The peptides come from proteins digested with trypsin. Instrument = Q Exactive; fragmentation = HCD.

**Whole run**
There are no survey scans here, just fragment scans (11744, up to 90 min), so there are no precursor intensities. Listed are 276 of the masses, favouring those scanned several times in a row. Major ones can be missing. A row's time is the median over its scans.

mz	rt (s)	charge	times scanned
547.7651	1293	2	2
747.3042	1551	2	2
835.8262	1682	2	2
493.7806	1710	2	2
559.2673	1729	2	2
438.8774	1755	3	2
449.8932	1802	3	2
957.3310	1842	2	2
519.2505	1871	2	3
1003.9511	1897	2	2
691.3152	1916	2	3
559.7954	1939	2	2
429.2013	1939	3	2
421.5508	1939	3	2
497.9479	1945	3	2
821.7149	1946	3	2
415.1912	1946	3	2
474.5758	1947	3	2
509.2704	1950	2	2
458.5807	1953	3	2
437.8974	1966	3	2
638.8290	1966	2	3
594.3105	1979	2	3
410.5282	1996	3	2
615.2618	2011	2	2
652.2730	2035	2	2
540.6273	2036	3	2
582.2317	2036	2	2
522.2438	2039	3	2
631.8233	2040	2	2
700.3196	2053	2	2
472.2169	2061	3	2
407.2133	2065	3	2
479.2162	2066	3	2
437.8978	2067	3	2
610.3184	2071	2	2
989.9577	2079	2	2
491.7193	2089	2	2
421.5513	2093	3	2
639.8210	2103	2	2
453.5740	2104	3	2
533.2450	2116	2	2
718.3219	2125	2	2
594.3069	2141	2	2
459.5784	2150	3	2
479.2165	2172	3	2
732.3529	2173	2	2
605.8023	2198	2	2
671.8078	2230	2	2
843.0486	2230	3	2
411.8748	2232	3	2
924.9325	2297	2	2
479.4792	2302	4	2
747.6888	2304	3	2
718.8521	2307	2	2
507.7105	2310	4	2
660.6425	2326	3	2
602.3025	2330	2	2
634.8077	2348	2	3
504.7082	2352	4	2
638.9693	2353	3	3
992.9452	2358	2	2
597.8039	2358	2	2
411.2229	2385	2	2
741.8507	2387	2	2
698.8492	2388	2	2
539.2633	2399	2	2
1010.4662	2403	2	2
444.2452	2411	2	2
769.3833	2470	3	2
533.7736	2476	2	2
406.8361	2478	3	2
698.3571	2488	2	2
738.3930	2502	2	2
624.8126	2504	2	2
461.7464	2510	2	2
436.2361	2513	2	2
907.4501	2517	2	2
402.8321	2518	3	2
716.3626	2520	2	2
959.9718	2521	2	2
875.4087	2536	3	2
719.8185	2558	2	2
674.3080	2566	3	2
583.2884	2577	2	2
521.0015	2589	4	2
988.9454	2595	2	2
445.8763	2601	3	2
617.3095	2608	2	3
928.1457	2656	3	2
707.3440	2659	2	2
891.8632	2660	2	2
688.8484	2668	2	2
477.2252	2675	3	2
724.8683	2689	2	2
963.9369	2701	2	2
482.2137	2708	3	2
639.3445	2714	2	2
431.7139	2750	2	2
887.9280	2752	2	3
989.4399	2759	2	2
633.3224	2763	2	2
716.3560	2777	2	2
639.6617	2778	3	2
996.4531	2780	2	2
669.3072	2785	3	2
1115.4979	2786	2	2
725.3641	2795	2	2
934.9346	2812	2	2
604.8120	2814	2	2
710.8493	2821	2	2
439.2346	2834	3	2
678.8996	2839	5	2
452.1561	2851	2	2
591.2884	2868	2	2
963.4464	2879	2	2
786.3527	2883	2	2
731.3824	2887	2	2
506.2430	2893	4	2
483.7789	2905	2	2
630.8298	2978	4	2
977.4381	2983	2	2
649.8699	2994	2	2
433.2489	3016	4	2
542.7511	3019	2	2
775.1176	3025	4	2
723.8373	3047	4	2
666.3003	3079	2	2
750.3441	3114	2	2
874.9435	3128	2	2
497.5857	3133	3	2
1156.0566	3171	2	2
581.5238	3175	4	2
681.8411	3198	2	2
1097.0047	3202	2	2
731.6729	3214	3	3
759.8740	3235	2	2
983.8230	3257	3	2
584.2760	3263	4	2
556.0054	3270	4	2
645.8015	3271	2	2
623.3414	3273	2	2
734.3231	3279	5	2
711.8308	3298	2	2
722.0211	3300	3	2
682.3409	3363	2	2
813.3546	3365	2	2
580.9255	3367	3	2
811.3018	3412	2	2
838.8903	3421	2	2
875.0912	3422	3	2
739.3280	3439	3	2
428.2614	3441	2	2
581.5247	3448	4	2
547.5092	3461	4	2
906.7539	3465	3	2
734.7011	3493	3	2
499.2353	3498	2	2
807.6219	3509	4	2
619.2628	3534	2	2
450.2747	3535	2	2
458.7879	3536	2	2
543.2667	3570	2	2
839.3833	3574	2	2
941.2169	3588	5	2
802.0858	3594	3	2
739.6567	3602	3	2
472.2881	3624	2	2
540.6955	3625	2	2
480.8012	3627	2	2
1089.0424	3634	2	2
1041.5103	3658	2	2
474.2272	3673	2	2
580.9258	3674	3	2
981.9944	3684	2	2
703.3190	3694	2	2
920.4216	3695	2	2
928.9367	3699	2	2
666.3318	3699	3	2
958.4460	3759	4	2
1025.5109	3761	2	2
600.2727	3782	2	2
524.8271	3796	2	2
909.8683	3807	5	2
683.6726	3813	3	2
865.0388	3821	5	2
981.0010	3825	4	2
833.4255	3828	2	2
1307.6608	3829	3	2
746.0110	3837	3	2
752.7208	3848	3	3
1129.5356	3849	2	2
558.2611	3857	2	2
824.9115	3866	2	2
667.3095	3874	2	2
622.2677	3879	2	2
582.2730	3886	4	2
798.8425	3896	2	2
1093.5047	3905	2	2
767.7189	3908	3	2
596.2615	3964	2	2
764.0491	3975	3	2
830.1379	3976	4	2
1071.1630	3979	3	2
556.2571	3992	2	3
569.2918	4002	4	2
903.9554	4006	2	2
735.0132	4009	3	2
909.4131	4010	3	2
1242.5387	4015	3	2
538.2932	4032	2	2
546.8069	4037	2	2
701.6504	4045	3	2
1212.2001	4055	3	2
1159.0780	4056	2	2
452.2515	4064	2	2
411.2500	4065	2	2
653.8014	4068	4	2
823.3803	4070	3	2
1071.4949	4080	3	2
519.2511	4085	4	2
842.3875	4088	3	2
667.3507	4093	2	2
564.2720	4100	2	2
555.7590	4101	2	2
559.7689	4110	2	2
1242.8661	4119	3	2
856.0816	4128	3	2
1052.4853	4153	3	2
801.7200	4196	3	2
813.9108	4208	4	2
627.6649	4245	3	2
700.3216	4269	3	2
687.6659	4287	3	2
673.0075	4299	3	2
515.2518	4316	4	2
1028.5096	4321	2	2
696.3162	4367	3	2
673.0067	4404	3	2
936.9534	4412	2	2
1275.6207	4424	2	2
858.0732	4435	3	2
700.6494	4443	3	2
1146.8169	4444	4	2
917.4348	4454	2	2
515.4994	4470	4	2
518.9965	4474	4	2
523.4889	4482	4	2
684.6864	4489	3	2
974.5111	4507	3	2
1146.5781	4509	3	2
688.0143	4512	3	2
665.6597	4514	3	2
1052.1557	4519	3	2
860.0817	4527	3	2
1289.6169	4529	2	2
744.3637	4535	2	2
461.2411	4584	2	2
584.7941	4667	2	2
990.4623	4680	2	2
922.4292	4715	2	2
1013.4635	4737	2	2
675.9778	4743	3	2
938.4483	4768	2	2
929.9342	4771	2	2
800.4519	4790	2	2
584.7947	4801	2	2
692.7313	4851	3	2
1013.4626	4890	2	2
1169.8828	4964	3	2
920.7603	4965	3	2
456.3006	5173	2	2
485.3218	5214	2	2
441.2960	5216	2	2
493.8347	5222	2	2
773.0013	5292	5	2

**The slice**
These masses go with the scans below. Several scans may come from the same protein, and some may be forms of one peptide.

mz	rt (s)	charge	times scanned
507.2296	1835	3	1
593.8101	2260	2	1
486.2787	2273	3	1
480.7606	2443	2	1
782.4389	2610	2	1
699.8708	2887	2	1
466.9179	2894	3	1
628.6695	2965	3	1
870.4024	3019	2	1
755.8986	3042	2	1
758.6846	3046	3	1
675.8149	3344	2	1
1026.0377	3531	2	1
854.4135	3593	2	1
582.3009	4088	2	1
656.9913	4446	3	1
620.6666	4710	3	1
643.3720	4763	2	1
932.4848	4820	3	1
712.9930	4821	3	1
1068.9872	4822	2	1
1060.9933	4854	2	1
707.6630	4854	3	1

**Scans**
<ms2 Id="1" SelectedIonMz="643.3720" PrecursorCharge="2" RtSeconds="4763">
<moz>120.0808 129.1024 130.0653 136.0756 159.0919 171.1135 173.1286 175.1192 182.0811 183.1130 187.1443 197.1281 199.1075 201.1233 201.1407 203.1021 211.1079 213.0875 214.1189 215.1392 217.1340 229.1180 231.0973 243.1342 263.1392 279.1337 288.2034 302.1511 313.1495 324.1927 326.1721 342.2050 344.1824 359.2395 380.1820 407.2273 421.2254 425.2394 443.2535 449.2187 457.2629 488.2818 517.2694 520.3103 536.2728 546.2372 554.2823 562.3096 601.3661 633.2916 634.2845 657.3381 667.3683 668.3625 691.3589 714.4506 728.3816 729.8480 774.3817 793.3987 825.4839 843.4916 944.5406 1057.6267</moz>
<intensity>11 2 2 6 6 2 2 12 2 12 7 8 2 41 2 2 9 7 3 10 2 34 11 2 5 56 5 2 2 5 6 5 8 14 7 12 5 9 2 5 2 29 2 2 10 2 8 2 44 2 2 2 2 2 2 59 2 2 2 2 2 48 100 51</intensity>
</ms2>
Possible peptides:
#1 EVITELIEAIR, high
Ions assigned:
- 944.54: y8
- 714.45: y6
- 1057.63: y9
- 843.49: y7
- 601.37: y5
- 201.12: a2
- 229.12: b2
- 488.28: y4
- 359.24: y3
- 175.12: y1
- 231.10: internal TE
- 215.14: internal IT
- 425.24: b4-H2O
- 211.11: b2-H2O
- 344.18: internal ITE
- 197.13: internal IT-H2O
- 554.28: b5-H2O
- 187.14: internal IT-CO
- 213.09: internal TE-H2O
- 326.17: internal ITE-H2O
- 288.20: y2
- 324.19: b3-H2O
- 342.21: b3
- 825.48: y7-H2O
- 243.13: internal EL
- 520.31: y9-H2O 2+
- 203.10: internal TE-CO
- 667.37: b6-H2O
- 457.26: internal ITEL
- 443.25: b4

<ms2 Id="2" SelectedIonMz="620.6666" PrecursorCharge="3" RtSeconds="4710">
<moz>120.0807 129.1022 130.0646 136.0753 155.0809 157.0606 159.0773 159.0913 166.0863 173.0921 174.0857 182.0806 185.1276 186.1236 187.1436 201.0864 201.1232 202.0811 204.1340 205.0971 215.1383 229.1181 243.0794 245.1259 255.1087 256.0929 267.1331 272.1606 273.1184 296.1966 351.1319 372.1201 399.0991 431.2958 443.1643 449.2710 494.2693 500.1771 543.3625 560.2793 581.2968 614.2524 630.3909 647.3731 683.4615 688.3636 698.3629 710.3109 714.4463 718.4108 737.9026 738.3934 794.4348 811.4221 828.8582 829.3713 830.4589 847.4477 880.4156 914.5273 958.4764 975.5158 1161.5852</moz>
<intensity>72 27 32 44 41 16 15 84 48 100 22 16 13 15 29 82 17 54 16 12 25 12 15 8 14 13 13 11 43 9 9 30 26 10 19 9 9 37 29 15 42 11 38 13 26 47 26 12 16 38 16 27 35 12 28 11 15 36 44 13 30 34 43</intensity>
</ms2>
Possible peptides:
#1 NSALVTIWQEATDKVGK, high
Ions assigned:
- 159.09: immonium W
- 202.08: b2
- 688.36: y12 2+
- 273.12: b3
- 1161.59: y10
- 581.30: y10 2+
- 718.41: y7
- 847.45: y8
- 794.43: y14 2+
- 975.52: y9
- 958.48: y9-NH3
- 129.10: y1-H2O
- 174.09: a2
- 737.90: y13 2+
- 204.13: y2
- 186.12: y2-H2O
- 255.11: b3-H2O
- 256.09: b3-NH3
- 647.37: y6
- 272.16: internal SAL
- 431.30: y4
- 245.13: a3

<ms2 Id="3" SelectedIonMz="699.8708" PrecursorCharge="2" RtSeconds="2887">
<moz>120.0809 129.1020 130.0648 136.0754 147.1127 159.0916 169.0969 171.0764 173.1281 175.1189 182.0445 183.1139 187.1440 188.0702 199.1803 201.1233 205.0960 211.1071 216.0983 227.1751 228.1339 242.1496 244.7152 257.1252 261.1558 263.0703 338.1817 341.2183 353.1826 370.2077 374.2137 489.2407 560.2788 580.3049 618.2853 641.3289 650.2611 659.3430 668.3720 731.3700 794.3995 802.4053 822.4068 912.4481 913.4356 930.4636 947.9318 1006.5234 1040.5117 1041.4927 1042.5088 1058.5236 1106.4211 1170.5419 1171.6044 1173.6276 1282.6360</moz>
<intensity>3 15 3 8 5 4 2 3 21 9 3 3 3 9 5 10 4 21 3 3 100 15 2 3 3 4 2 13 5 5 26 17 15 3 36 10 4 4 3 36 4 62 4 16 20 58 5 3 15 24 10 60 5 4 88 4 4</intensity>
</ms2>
Possible peptides:
#1 VQIQQAIEDAQR, high
Ions assigned:
- 228.13: b2
- 1171.60: y10
- 802.41: y7
- 1058.52: y9
- 930.46: y8
- 618.29: y5
- 731.37: y6
- 374.21: y3
- 1041.49: y9-NH3
- 211.11: b2-NH3
- 913.44: y8-NH3
- 489.24: y4
- 912.45: y8-H2O
- 242.15: internal QI
- 1040.51: y9-H2O
- 341.22: b3
- 641.33: y11-H2O 2+
- 175.12: y1
- 370.21: internal QIQ
- 1282.64: y11-NH3
- 257.13: internal QQ
- 668.37: b6
- 580.30: b5-NH3

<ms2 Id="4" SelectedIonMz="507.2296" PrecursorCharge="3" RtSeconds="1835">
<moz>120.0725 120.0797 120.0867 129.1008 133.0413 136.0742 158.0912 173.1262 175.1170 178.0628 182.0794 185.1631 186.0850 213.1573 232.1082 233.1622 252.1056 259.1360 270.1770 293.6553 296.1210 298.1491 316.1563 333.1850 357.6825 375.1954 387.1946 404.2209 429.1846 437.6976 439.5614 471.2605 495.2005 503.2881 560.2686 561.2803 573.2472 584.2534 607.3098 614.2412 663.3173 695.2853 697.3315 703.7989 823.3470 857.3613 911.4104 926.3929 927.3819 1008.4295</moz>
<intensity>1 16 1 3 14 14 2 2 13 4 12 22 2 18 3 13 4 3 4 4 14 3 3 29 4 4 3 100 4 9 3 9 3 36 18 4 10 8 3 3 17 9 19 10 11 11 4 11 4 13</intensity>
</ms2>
Possible peptides:
#1 LFNHGQC(+57.02)C(+57.02)VAGTR, fairly high
Ions assigned:
- 404.22: y4
- 503.29: y5
- 333.19: y3
- 697.33: b6
- 663.32: y6
- 120.08: immonium F
- 133.04: immonium C(cam)
- 175.12: y1
- 233.16: a2
- 1008.43: y9
- 857.36: b7
- 823.35: y7
- 573.25: y10 2+
- 703.80: y12 2+
- 695.29: y12-NH3 2+
- 252.11: internal NH
- 375.20: b3
- 429.18: b7 2+
- 387.19: y4-NH3
- 316.16: y3-NH3
- 259.14: y2-NH3
- 158.09: y1-NH3
- 186.09: internal GQ

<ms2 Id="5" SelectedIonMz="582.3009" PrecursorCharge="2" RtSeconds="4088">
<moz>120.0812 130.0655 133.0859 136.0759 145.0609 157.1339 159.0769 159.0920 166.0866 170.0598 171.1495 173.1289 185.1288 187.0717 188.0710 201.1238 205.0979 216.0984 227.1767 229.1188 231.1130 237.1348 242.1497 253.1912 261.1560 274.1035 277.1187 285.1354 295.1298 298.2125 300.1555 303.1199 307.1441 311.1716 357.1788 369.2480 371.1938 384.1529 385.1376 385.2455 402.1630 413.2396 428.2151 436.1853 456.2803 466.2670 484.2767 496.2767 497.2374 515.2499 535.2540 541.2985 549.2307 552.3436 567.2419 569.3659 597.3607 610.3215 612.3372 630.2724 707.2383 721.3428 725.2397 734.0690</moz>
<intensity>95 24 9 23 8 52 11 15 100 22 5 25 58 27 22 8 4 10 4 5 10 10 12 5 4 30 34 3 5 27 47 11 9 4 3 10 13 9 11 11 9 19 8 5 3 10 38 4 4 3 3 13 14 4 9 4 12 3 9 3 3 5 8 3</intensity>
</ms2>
Possible peptides:
#1 AILADIQSGEF, high
Ions assigned:
- 166.09: y1
- 120.08: immonium F
- 185.13: b2
- 157.13: a2
- 300.16: internal LAD
- 484.28: b5
- 277.12: y2-H2O
- 274.10: internal SGE
- 187.07: internal AD
- 298.21: b3
- 413.24: internal ILAD
- 549.23: y5-H2O
- 242.15: internal IQ
- 597.36: b6
- 159.08: internal AD-CO
- 369.25: b4
- 216.10: internal QS
- 466.27: b5-H2O
- 567.24: y5
- 402.16: internal QSGE
- 145.06: internal SG
- 201.12: internal DI-CO
- 428.22: internal ADIQ
- 295.13: y2
- 229.12: internal DI
- 569.37: a6
- 227.18: internal IL
- 357.18: internal DIQ
- 456.28: a5

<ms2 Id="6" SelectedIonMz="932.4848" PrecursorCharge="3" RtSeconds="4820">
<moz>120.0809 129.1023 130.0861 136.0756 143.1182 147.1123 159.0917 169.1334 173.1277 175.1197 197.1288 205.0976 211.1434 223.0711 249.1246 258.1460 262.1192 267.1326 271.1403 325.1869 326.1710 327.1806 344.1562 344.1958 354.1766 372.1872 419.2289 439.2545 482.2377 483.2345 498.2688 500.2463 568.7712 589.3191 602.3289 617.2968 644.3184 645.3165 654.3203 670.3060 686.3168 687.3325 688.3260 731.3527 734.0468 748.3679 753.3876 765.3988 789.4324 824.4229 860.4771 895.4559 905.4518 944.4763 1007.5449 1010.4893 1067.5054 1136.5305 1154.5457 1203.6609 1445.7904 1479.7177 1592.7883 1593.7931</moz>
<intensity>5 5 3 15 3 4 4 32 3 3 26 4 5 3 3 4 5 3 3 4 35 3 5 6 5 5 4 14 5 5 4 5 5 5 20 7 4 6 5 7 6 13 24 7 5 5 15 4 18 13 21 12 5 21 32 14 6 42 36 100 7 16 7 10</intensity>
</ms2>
Possible peptides:
#1 AGTTVSHVAADGSPVELPVFATVEEAIK, high
Ions assigned:
- 1203.66: y11
- 1136.53: b13-H2O
- 1154.55: b13
- 326.17: internal PVE
- 169.13: internal PV-CO
- 1007.54: y9
- 197.13: internal PV
- 860.48: y8
- 602.33: y11 2+
- 789.43: y7
- 1479.72: b16
- 753.39: b8
- 439.25: internal PVEL
- 1010.49: b11
- 824.42: b9
- 895.46: b10
- 1593.79: b17 isotope
- 731.35: b16-H2O 2+
- 1445.79: y13
- 617.30: b14-H2O 2+
- 1592.79: b17
- 344.20: internal PVF
- 1067.51: b12
- 120.08: immonium F
- 129.10: y1-H2O
- 654.32: b7
- 568.77: b13-H2O 2+
- 211.14: internal LP
- 589.32: y5
- 419.23: internal VFAT
- 147.11: y1
- 130.09: y1-NH3

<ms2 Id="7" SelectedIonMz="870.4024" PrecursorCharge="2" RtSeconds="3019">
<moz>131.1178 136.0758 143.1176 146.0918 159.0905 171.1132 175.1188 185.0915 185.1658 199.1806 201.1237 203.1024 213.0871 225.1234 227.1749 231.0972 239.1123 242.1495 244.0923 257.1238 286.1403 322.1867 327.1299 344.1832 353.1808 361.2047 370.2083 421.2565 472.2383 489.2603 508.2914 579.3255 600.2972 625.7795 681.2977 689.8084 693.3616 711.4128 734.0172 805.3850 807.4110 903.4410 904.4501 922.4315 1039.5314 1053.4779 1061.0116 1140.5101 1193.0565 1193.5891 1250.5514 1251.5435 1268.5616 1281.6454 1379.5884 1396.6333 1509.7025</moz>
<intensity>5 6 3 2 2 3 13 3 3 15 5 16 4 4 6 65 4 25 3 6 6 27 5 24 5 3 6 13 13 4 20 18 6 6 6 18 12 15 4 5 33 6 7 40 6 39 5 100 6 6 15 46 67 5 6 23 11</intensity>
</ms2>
Possible peptides:
#1 TELQQSMDNNASVFR, high
Ions assigned:
- 1140.51: y10
- 1268.56: y11
- 231.10: b2
- 1251.54: y11-NH3
- 922.43: y8
- 1053.48: y9
- 807.41: y7
- 322.19: y2
- 242.15: internal LQ
- 344.18: b3
- 1396.63: y12
- 508.29: y4
- 689.81: y12-H2O 2+
- 579.33: y5
- 203.10: a2
- 1250.55: y11-H2O
- 175.12: y1
- 421.26: y3
- 472.24: b4
- 693.36: y6
- 1509.70: y13
- 600.30: b5
- 625.78: y11-H2O 2+
- 1379.59: y12-NH3
- 257.12: internal QQ
- 370.21: internal LQQ
- 213.09: b2-H2O

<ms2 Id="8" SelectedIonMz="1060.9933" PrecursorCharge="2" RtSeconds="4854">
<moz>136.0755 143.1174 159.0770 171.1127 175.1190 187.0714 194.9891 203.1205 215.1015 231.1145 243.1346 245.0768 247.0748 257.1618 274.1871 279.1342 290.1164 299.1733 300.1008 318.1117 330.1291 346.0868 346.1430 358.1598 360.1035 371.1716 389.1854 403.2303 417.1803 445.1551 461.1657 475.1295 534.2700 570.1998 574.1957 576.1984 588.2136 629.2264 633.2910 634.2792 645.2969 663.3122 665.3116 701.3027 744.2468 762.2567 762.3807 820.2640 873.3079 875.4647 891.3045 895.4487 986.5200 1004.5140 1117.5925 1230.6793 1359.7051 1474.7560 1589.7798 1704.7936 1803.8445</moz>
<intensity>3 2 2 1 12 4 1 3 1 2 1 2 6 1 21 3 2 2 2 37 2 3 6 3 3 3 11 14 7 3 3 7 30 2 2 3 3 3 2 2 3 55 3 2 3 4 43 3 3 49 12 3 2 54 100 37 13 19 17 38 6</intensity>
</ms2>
Possible peptides:
#1 ADMVDDDEILELVEMEVR, high
Ions assigned:
- 1117.59: y9
- 663.31: y5
- 1004.51: y8
- 875.46: y7
- 762.38: y6
- 1704.79: y14
- 1230.68: y10
- 318.11: b3
- 534.27: y4
- 274.19: y2
- 1474.76: y12
- 1589.78: y13
- 403.23: y3
- 891.30: b8
- 175.12: y1
- 389.19: a4
- 475.13: internal DDDE
- 417.18: b4
- 247.07: internal DM
- 346.14: internal DMV
- 762.26: b7
- 187.07: b2
- 346.09: internal DDD
- 645.30: y5-H2O
- 360.10: internal DDE
- 744.25: b7-H2O
- 445.16: internal VDDD
- 629.23: b6-H2O
- 358.16: internal DEI
- 203.12: internal MV-CO
- 245.08: internal DE
- 231.11: internal MV
- 300.10: b3-H2O
- 290.12: a3
- 330.13: internal VDD
- 159.08: a2
- 257.16: y2-NH3
- 243.13: internal EI
- 215.10: internal VD

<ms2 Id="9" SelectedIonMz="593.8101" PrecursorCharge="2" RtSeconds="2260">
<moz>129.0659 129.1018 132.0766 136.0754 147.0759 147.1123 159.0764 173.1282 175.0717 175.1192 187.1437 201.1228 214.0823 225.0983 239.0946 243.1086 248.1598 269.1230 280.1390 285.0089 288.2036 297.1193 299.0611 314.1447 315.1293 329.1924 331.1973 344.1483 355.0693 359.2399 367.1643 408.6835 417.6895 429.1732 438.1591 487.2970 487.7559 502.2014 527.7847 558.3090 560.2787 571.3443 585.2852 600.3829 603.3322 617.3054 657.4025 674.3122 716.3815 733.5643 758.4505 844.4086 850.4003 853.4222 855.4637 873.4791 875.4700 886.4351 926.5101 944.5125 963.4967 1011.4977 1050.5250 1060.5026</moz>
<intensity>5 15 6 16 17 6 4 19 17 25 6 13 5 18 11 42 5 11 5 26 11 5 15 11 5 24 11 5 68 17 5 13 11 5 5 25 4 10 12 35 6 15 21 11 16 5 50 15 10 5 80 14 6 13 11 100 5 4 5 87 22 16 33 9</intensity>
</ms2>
Possible peptides:
#1 GGQADTGIQALR, high
Ions assigned:
- 873.48: y8
- 944.51: y9
- 758.45: y7
- 657.40: y6
- 243.11: b3
- 487.30: y4
- 175.12: y1
- 225.10: b3-H2O
- 359.24: y3
- 527.78: y10-H2O 2+
- 855.46: y8-H2O
- 314.14: b4
- 600.38: y5
- 288.20: y2
- 926.51: y9-H2O
- 315.13: internal QAD
- 429.17: b5
- 297.12: b4-NH3
- 159.08: internal TG

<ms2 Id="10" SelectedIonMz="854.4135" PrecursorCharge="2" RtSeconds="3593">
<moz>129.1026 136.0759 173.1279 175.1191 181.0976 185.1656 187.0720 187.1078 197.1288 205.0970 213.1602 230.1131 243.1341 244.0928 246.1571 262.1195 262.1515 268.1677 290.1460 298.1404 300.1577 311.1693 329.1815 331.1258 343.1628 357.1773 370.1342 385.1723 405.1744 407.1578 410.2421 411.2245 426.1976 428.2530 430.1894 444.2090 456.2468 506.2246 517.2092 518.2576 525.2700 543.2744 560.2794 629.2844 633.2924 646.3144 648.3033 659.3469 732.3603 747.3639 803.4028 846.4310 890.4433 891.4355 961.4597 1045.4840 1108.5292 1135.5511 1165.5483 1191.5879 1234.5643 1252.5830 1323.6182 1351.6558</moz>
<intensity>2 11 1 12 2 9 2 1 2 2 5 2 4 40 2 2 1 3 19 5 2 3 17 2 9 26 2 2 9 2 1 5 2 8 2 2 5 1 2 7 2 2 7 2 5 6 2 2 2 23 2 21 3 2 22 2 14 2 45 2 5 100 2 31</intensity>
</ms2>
Possible peptides:
#1 GGEIVSGFDVTQIDDR, high
Ions assigned:
- 1252.58: y11
- 1165.55: y10
- 244.09: b3
- 1351.66: y12
- 357.18: b4
- 747.36: b8
- 961.46: b10
- 846.43: y7
- 290.15: y2
- 329.18: a4
- 1108.53: y9
- 175.12: y1
- 185.17: internal IV-CO
- 405.17: y3
- 428.25: a5
- 518.26: y4
- 646.31: y5
- 456.25: b5
- 1234.56: y11-H2O
- 213.16: internal IV
- 243.13: internal EI
- 543.27: b6
- 300.16: internal GEI
- 187.07: internal GE
- 444.21: internal DVTQ
- 230.11: internal TQ
- 407.16: internal SGFD
- 525.27: b6-H2O
- 205.10: internal GF
- 629.28: y5-NH3
- 187.11: internal VS

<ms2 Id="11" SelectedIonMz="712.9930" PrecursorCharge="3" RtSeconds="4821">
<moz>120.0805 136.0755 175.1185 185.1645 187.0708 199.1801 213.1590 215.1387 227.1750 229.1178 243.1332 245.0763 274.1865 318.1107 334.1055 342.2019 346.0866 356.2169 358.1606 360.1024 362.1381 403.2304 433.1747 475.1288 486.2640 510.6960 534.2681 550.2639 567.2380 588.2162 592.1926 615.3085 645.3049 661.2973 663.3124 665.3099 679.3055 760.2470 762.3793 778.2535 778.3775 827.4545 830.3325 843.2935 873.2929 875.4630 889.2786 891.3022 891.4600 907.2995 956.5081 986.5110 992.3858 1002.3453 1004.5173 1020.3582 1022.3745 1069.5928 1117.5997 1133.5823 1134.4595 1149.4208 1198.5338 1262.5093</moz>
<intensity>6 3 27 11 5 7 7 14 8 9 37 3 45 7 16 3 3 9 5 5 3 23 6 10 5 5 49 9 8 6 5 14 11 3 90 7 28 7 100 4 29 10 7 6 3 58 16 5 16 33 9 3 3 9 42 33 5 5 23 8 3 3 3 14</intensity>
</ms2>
Compared with scan 8, this peptide measures about 15.99 Da heavier. Shared peaks include scan 8's y1, y2, y3, y4, y5, y6, y7 and y9. Shifted by that mass: that scan's b3 to 334.11, b4 to 433.17, b7 to 778.25, b8 to 907.30.
Possible peptides:
#1 ADM(+15.99)VDDDEILELVEMEVR, high
Ions assigned:
- 762.38: y6
- 663.31: y5
- 875.46: y7
- 534.27: y4
- 274.19: y2
- 243.13: internal EI
- 907.30: b8
- 175.12: y1
- 403.23: y3
- 1117.60: y9
- 889.28: b8-H2O
- 334.11: b3
- 1262.51: b11
- 215.14: internal EI-CO
- 645.30: y5-H2O
- 185.16: internal LV-CO
- 475.13: internal DDDE
- 229.12: internal VE
- 356.22: internal EIL
- 227.18: internal IL
- 199.18: internal IL-CO
- 760.25: b7-H2O
- 213.16: internal LV
- 843.29: b8-CH4SO
- 433.17: b4
- 358.16: internal DEI
- 187.07: b2
- 360.10: internal DDE
- 778.25: b7
- 342.20: internal ELV
- 245.08: internal DE
- 346.09: internal DDD
- 362.14: internal DM(+15.99)V

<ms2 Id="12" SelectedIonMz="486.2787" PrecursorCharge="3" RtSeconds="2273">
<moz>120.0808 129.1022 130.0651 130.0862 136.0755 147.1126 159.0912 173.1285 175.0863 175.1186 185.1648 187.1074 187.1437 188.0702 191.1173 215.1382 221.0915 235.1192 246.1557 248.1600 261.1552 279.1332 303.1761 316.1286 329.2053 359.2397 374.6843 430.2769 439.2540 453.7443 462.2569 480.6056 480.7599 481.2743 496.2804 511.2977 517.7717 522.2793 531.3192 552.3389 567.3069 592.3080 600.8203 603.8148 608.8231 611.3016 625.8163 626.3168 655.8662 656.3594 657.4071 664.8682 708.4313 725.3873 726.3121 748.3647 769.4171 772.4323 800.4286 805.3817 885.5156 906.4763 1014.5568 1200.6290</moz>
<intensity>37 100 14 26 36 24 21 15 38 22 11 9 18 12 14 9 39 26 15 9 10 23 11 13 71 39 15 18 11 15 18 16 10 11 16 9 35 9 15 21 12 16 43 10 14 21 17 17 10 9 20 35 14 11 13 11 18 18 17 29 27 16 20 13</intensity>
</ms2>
Possible peptides:
#1 KKWELDGRPLSK, high
Ions assigned:
- 129.10: b2 2+
- 329.21: y6 2+
- 600.82: y10 2+
- 664.87: y11 2+
- 885.52: y8
- 130.09: y1-NH3
- 147.11: y1
- 159.09: immonium W
- 1014.56: y9
- 657.41: y6
- 772.43: y7
- 800.43: b6
- 592.31: y10-NH3 2+
- 480.61: precursor-NH3 3+
- 1200.63: y10
- 655.87: b11 2+
- 656.36: y11-NH3 2+

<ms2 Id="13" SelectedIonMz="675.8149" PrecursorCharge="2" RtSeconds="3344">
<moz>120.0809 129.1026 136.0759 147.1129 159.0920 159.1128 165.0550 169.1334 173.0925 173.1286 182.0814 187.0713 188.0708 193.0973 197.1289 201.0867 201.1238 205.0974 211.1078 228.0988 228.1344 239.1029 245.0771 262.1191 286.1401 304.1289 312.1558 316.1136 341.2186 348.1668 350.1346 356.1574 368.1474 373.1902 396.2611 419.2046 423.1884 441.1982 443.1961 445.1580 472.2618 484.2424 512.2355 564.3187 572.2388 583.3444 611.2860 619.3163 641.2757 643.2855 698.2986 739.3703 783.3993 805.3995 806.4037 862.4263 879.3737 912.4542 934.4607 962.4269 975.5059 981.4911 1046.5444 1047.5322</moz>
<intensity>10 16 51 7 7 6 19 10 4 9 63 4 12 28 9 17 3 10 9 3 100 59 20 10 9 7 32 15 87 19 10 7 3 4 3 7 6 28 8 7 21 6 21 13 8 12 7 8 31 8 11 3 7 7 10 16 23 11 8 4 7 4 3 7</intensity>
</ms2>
Possible peptides:
#1 VQIMPVDEAEGY, high
Ions assigned:
- 228.13: b2
- 341.22: b3
- 182.08: y1
- 239.10: y2
- 136.08: immonium Y
- 312.16: internal PVD
- 641.28: internal PVDEAE
- 441.20: internal PVDE
- 879.37: y8
- 512.24: internal PVDEA
- 472.26: b4
- 245.08: internal DE
- 201.09: internal EA
- 316.11: internal DEA
- 912.45: b8
- 350.13: y3-H2O
- 169.13: internal PV-CO
- 211.11: b2-NH3
- 197.13: internal PV
- 443.20: internal MPVD
- 445.16: internal DEAE
- 187.07: internal EG
- 373.19: internal QIM
- 173.09: internal EA-CO
- 368.15: y3

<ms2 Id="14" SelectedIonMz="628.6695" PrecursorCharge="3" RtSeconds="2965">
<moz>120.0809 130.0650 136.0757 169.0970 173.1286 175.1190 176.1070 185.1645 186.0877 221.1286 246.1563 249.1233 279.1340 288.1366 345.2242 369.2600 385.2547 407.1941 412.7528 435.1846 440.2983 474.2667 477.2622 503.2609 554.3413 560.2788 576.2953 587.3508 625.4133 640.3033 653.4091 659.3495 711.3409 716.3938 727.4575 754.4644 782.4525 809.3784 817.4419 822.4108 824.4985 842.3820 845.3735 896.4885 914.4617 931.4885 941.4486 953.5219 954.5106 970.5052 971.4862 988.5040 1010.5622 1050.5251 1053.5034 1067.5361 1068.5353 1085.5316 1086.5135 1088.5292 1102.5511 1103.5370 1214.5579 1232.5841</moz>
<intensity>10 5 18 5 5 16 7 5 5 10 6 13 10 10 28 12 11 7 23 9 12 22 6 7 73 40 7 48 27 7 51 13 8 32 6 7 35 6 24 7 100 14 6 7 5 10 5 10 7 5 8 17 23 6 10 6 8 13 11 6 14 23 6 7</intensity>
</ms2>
Possible peptides:
#1 RLVANVENGNTELEGLR, high
Ions assigned:
- 554.34: b5
- 653.41: b6
- 587.35: y5
- 782.45: b7
- 716.39: y6
- 345.22: y3
- 625.41: a6
- 817.44: y7
- 474.27: y4
- 988.50: y9
- 175.12: y1
- 1102.55: y10
- 1085.53: y10-NH3
- 440.30: b4
- 369.26: b3
- 953.52: b9
- 931.49: y8
- 971.49: y9-NH3
- 576.30: b11-NH3 2+
- 896.49: b8
- 477.26: b9 2+
- 1214.56: y11-NH3
- 1050.53: b10-NH3
- 914.46: y8-NH3
- 186.09: internal AN

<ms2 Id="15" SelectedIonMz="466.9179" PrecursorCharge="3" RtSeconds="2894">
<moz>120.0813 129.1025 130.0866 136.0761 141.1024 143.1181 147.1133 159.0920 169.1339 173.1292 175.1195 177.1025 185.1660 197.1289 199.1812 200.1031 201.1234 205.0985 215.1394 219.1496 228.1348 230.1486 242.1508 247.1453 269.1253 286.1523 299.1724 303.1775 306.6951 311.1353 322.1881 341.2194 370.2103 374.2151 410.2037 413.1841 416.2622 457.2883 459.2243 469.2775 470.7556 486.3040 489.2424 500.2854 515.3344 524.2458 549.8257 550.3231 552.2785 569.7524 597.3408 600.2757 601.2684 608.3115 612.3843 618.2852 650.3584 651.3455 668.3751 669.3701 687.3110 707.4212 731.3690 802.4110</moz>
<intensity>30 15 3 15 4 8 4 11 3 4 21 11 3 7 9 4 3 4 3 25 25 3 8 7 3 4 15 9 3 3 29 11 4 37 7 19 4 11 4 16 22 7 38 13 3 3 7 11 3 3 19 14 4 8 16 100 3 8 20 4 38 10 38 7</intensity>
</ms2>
Same neutral mass as scan 3, in a different charge state and at about the same time. Shared peaks include scan 3's b3, b6, y1, y3, y4, y5, y6 and y7.
Possible peptides:
#1 VQIQQAIEDAQR, high
Ions assigned:
- 618.29: y5
- 731.37: y6
- 489.24: y4
- 374.22: y3
- 228.13: b2
- 175.12: y1
- 668.38: b6
- 597.34: b5
- 469.28: b4
- 600.28: y5-H2O
- 341.22: b3
- 303.18: y2
- 651.35: b6-NH3
- 242.15: internal QI
- 802.41: y7
- 370.21: internal QIQ
- 286.15: y2-NH3
- 200.10: internal QA
- 650.36: b6-H2O

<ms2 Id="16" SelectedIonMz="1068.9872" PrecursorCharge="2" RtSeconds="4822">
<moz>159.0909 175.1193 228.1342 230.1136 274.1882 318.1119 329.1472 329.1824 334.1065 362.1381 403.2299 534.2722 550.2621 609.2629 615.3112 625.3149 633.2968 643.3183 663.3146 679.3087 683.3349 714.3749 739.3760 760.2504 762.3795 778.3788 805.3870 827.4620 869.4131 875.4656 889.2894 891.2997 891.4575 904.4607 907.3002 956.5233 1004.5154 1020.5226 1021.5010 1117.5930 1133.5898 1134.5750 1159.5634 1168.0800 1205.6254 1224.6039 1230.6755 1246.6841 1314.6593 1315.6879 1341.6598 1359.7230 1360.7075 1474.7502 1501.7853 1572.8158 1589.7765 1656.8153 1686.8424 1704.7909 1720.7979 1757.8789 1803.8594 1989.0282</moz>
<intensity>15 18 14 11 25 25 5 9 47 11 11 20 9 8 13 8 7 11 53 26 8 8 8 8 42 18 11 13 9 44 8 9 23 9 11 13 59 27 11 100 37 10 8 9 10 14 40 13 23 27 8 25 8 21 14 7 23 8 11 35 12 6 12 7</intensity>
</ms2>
The same neutral mass as scan 11, in a different charge state and at about the same time. The peaks in common include that scan's y1, y2, y3, y4, y5, y6, y7 and y9.
Possible peptides:
#1 ADM(+15.99)VDDDEILELVEMEVR, high
Ions assigned:
- 1117.59: y9
- 1004.52: y8
- 663.31: y5
- 334.11: b3
- 875.47: y7
- 762.38: y6
- 1230.68: y10
- 1704.79: y14
- 1359.72: y11
- 274.19: y2
- 1589.78: y13
- 1474.75: y12
- 534.27: y4
- 175.12: y1
- 1803.86: y15
- 403.23: y3
- 362.14: internal DM(+15.99)V
- 907.30: b8
- 889.29: b8-H2O
- 760.25: b7-H2O

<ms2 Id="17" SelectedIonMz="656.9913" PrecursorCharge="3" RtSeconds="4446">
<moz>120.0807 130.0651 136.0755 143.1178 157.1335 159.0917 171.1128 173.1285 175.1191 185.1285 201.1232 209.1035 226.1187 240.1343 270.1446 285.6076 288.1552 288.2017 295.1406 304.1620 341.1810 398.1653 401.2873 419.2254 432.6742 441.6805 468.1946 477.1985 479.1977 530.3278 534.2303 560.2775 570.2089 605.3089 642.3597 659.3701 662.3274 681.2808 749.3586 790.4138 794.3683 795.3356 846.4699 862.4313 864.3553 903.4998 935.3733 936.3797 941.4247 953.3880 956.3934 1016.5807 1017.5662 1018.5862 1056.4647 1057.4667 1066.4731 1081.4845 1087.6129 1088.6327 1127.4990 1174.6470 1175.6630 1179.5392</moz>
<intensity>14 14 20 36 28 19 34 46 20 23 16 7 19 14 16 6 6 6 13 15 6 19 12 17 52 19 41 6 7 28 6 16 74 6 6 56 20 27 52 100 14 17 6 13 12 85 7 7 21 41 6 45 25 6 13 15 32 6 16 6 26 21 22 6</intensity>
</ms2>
Possible peptides:
#1 HASNC(+57.02)PQSALLMEEILR, high
Ions assigned:
- 790.41: y6
- 903.50: y7
- 570.21: b5
- 659.37: y5
- 432.67: b8-H2O 2+
- 1016.58: y8
- 953.39: b9
- 468.19: b9-H2O 2+
- 1066.47: b10
- 530.33: y4
- 157.13: internal AL-CO
- 185.13: internal AL
- 1174.65: y10
- 175.12: y1
- 226.12: internal PQ
- 398.17: b7 2+
- 441.68: b8 2+
- 1087.61: y9
- 401.29: y3
- 209.10: b2
- 936.38: b9-H2O isotope
- 935.37: b9-H2O
- 285.61: b5 2+
- 288.20: y2
- 477.20: b9 2+

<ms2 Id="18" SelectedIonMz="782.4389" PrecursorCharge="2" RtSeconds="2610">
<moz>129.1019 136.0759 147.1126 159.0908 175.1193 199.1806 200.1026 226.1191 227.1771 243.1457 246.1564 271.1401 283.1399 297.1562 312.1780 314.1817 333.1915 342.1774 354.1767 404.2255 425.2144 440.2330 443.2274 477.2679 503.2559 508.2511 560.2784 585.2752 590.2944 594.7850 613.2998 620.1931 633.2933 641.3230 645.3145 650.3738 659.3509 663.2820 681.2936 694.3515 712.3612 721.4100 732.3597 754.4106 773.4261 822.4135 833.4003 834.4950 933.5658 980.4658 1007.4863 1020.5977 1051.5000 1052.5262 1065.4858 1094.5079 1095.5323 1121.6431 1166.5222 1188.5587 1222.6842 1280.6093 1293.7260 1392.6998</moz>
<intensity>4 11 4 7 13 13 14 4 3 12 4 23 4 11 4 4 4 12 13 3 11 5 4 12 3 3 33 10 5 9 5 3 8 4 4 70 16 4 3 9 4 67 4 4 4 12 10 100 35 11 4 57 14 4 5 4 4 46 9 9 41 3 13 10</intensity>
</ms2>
Possible peptides:
#1 AAGAATTSVIAPLQHR, fairly high
Ions assigned:
- 834.50: y7
- 650.37: y5
- 721.41: y6
- 1020.60: y9
- 1121.64: y10
- 1222.68: y11
- 933.57: y8
- 271.14: b4
- 200.10: b3
- 1293.73: y12
- 175.12: y1
- 342.18: b5
- 243.15: a4
- 425.21: b6-H2O
- 440.23: y3
- 613.30: b8-H2O
- 314.18: a5
- 773.43: precursor-H2O 2+
- 712.36: b9-H2O
- 443.23: b6
- 312.18: y2
Likely interfering peptide: FGATHAFADAESAAAK (2+), giving y1 147.11, b6 585.28, y9 833.40, y10 980.47, y11 1051.50, y12 1188.56

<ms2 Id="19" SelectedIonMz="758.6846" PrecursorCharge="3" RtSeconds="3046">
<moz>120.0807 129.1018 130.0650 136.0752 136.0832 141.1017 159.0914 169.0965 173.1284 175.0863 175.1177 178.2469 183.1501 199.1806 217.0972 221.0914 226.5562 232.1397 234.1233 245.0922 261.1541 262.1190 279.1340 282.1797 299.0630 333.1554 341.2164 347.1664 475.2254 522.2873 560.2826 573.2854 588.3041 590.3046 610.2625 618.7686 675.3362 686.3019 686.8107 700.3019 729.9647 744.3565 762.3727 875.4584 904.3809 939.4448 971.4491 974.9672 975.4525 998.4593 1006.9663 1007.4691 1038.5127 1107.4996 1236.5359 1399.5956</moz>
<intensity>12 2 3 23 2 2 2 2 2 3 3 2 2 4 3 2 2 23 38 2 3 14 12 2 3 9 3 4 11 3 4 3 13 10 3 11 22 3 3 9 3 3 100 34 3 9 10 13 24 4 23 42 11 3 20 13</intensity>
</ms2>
Possible peptides:
#1 NFATRPM(+15.99)TGDEYISSLQDGR, high
Ions assigned:
- 762.37: y7
- 1007.47: y18 2+ isotope
- 234.12: a2
- 875.46: y8
- 232.14: y2
- 136.08: immonium Y
- 1006.97: y18 2+
- 675.34: y6
- 1236.54: b11
- 262.12: b2
- 588.30: y5
- 1399.60: b12
- 974.97: y18-CH4SO 2+
- 120.08: immonium F
- 1038.51: y9
- 475.23: y4
- 618.77: b11 2+
- 971.45: y17 2+
- 590.30: b5
- 700.30: b12 2+
- 333.16: b3
- 347.17: y3
- 998.46: y18-NH3 2+
- 1107.50: b10
- 573.29: b5-NH3
- 610.26: b11-NH3 2+
- 744.36: y7-H2O
- 175.12: y1
- 245.09: b2-NH3

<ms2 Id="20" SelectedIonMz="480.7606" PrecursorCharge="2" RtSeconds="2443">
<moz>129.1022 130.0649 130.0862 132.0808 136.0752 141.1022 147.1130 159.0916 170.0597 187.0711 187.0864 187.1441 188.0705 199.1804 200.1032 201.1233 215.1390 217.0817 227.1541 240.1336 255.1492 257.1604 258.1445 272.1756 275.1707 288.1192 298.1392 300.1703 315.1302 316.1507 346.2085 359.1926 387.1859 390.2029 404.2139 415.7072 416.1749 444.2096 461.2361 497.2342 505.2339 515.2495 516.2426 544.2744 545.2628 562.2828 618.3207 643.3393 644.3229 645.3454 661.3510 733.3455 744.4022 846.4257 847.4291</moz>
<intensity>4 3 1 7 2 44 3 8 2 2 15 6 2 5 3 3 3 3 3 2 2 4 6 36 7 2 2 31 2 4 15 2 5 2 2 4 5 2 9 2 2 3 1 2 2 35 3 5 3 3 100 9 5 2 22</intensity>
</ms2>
Possible peptides:
#1 LWVTDAQK, high
Ions assigned:
- 661.35: y6
- 272.18: a2
- 562.28: y5
- 300.17: b2
- 847.43: y7
- 346.21: y3
- 461.24: y4
- 159.09: immonium W
- 275.17: y2
- 258.14: y2-NH3
- 387.19: internal VTDA
- 643.34: y6-H2O
- 416.17: internal TDAQ
- 316.15: internal VTD
- 257.16: y2-H2O
- 129.10: y1-H2O
- 415.71: y7-NH3 2+
- 147.11: y1
- 644.32: y6-NH3
- 217.08: internal TD
- 200.10: internal AQ
- 201.12: internal VT
- 444.21: y4-NH3
- 288.12: internal TDA
- 298.14: internal VTD-H2O
- 315.13: internal DAQ
- 187.07: internal DA
- 544.27: y5-H2O
- 130.09: y1-NH3

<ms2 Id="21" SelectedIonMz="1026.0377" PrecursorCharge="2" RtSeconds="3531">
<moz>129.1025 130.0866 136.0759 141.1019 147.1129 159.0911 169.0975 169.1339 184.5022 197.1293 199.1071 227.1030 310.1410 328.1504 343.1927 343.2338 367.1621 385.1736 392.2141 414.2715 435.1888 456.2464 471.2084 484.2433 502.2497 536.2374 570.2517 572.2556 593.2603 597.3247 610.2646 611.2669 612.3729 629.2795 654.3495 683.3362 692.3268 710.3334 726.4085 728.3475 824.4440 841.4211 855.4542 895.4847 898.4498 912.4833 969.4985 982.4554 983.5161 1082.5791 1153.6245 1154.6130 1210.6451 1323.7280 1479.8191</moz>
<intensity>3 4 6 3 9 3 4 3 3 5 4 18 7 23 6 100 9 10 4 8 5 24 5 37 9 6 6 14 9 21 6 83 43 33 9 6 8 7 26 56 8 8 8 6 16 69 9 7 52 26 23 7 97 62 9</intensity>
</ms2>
Possible peptides:
#1 (+42.01)-TTPETGVIGAVAGENPTAPVK, high
Ions assigned:
- 343.23: y3
- 1210.65: y13
- 611.27: b6-H2O
- 912.48: y9
- 1323.73: y14
- 728.35: b7
- 983.52: y10
- 612.37: y6
- 484.24: internal PETGV
- 629.28: b6
- 726.41: y7
- 1082.58: y11
- 328.15: internal TPE
- 1153.62: y12
- 597.32: internal PETGVI
- 227.10: b2-H2O
- 898.45: b9
- 572.26: b5
- 385.17: internal PETG
- 147.11: y1
- 969.50: b10
- 1479.82: y16
- 841.42: b8
- 855.45: y8
- 414.27: y4
- 710.33: b7-H2O
- 310.14: internal TPE-H2O
- 471.21: b4
- 197.13: internal PV
- 169.10: internal AP
- 199.11: internal TP
- 130.09: y1-NH3
- 169.13: internal PV-CO
- 129.10: y1-H2O
- 141.10: internal AP-CO

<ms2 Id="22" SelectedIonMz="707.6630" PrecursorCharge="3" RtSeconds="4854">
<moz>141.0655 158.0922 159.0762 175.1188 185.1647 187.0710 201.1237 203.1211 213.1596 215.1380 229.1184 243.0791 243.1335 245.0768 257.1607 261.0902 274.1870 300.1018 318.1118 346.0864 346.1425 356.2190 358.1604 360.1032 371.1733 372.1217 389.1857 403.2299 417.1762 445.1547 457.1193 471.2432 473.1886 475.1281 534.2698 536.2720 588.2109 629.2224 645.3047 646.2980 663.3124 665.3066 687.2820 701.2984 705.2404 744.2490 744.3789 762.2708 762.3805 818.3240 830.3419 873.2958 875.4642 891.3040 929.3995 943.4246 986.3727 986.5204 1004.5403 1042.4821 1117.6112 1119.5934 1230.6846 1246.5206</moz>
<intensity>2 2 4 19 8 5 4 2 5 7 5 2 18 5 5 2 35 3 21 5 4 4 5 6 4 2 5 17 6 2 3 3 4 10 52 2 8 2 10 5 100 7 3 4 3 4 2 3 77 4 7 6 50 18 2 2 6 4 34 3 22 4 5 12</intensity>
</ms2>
Same neutral mass as scan 8, in a different charge state and at about the same time. Recurring here: scan 8's y1, y2, y3, y4, y5, y6, y7 and y10.
Possible peptides:
#1 ADMVDDDEILELVEMEVR, high
Ions assigned:
- 663.31: y5
- 762.38: y6
- 534.27: y4
- 875.46: y7
- 274.19: y2
- 318.11: b3
- 175.12: y1
- 891.30: b8
- 243.13: internal EI
- 403.23: y3
- 1246.52: b11
- 475.13: internal DDDE
- 645.30: y5-H2O
- 185.16: internal LV-CO
- 215.14: internal EI-CO
- 360.10: internal DDE
- 986.37: b9-H2O
- 417.18: b4
- 873.30: b8-H2O
- 346.09: internal DDD
- 229.12: internal VE
- 389.19: a4
- 358.16: internal DEI
- 213.16: internal LV
- 1230.68: y10
- 257.16: y2-NH3
- 187.07: b2
- 245.08: internal DE
- 356.22: internal EIL
- 159.08: a2
- 744.25: b7-H2O
- 346.14: internal DMV
- 201.12: internal VE-CO
- 473.19: internal DDEI
- 300.10: b3-H2O
- 471.24: internal DEIL
- 158.09: y1-NH3
- 445.15: internal VDDD
- 261.09: internal EM
- 629.22: b6-H2O
- 243.08: internal EM-H2O

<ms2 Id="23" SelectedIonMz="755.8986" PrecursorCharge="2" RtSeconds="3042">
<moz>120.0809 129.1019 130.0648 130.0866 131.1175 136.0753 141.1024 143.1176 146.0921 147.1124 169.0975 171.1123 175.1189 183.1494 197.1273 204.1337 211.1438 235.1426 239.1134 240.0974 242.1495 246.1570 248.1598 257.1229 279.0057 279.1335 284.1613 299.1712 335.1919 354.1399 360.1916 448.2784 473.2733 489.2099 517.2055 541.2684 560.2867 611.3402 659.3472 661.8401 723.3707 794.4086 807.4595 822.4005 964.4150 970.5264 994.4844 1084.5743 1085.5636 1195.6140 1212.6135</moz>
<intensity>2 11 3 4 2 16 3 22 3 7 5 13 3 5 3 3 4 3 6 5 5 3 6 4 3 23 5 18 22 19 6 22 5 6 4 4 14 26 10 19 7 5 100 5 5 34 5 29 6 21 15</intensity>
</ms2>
Possible peptides:
#1 GLQQNYPVYLSTK, high
Ions assigned:
- 807.46: y7
- 970.53: y8
- 1084.57: y9
- 611.34: y5
- 335.19: y3
- 448.28: y4
- 143.12: a2
- 661.84: y11-H2O 2+
- 299.17: b3
- 136.08: immonium Y
- 1212.61: y10
- 171.11: b2
- 129.10: y1-H2O
- 147.11: y1
- 360.19: internal YPV
- 248.16: y2
- 473.27: internal PVYL
- 242.15: internal LQ
- 257.12: internal QQ
- 541.27: b5
- 130.09: y1-NH3
- 197.13: internal PV

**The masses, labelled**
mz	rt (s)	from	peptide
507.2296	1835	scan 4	LFNHGQC(+57.02)C(+57.02)VAGTR
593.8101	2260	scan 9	GGQADTGIQALR
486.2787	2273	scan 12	KKWELDGRPLSK
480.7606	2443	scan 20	LWVTDAQK
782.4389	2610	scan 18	AAGAATTSVIAPLQHR
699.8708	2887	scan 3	VQIQQAIEDAQR
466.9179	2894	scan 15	VQIQQAIEDAQR
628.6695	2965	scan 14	RLVANVENGNTELEGLR
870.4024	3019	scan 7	TELQQSMDNNASVFR
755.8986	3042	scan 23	GLQQNYPVYLSTK
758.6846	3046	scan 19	NFATRPM(+15.99)TGDEYISSLQDGR
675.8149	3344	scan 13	VQIMPVDEAEGY
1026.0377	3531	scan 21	(+42.01)-TTPETGVIGAVAGENPTAPVK
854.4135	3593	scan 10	GGEIVSGFDVTQIDDR
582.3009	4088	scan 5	AILADIQSGEF
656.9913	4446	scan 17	HASNC(+57.02)PQSALLMEEILR
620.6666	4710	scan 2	NSALVTIWQEATDKVGK
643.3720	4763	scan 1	EVITELIEAIR
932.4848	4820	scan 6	AGTTVSHVAADGSPVELPVFATVEEAIK
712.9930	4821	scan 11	ADM(+15.99)VDDDEILELVEMEVR
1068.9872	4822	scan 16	ADM(+15.99)VDDDEILELVEMEVR
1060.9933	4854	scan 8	ADMVDDDEILELVEMEVR
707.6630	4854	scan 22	ADMVDDDEILELVEMEVR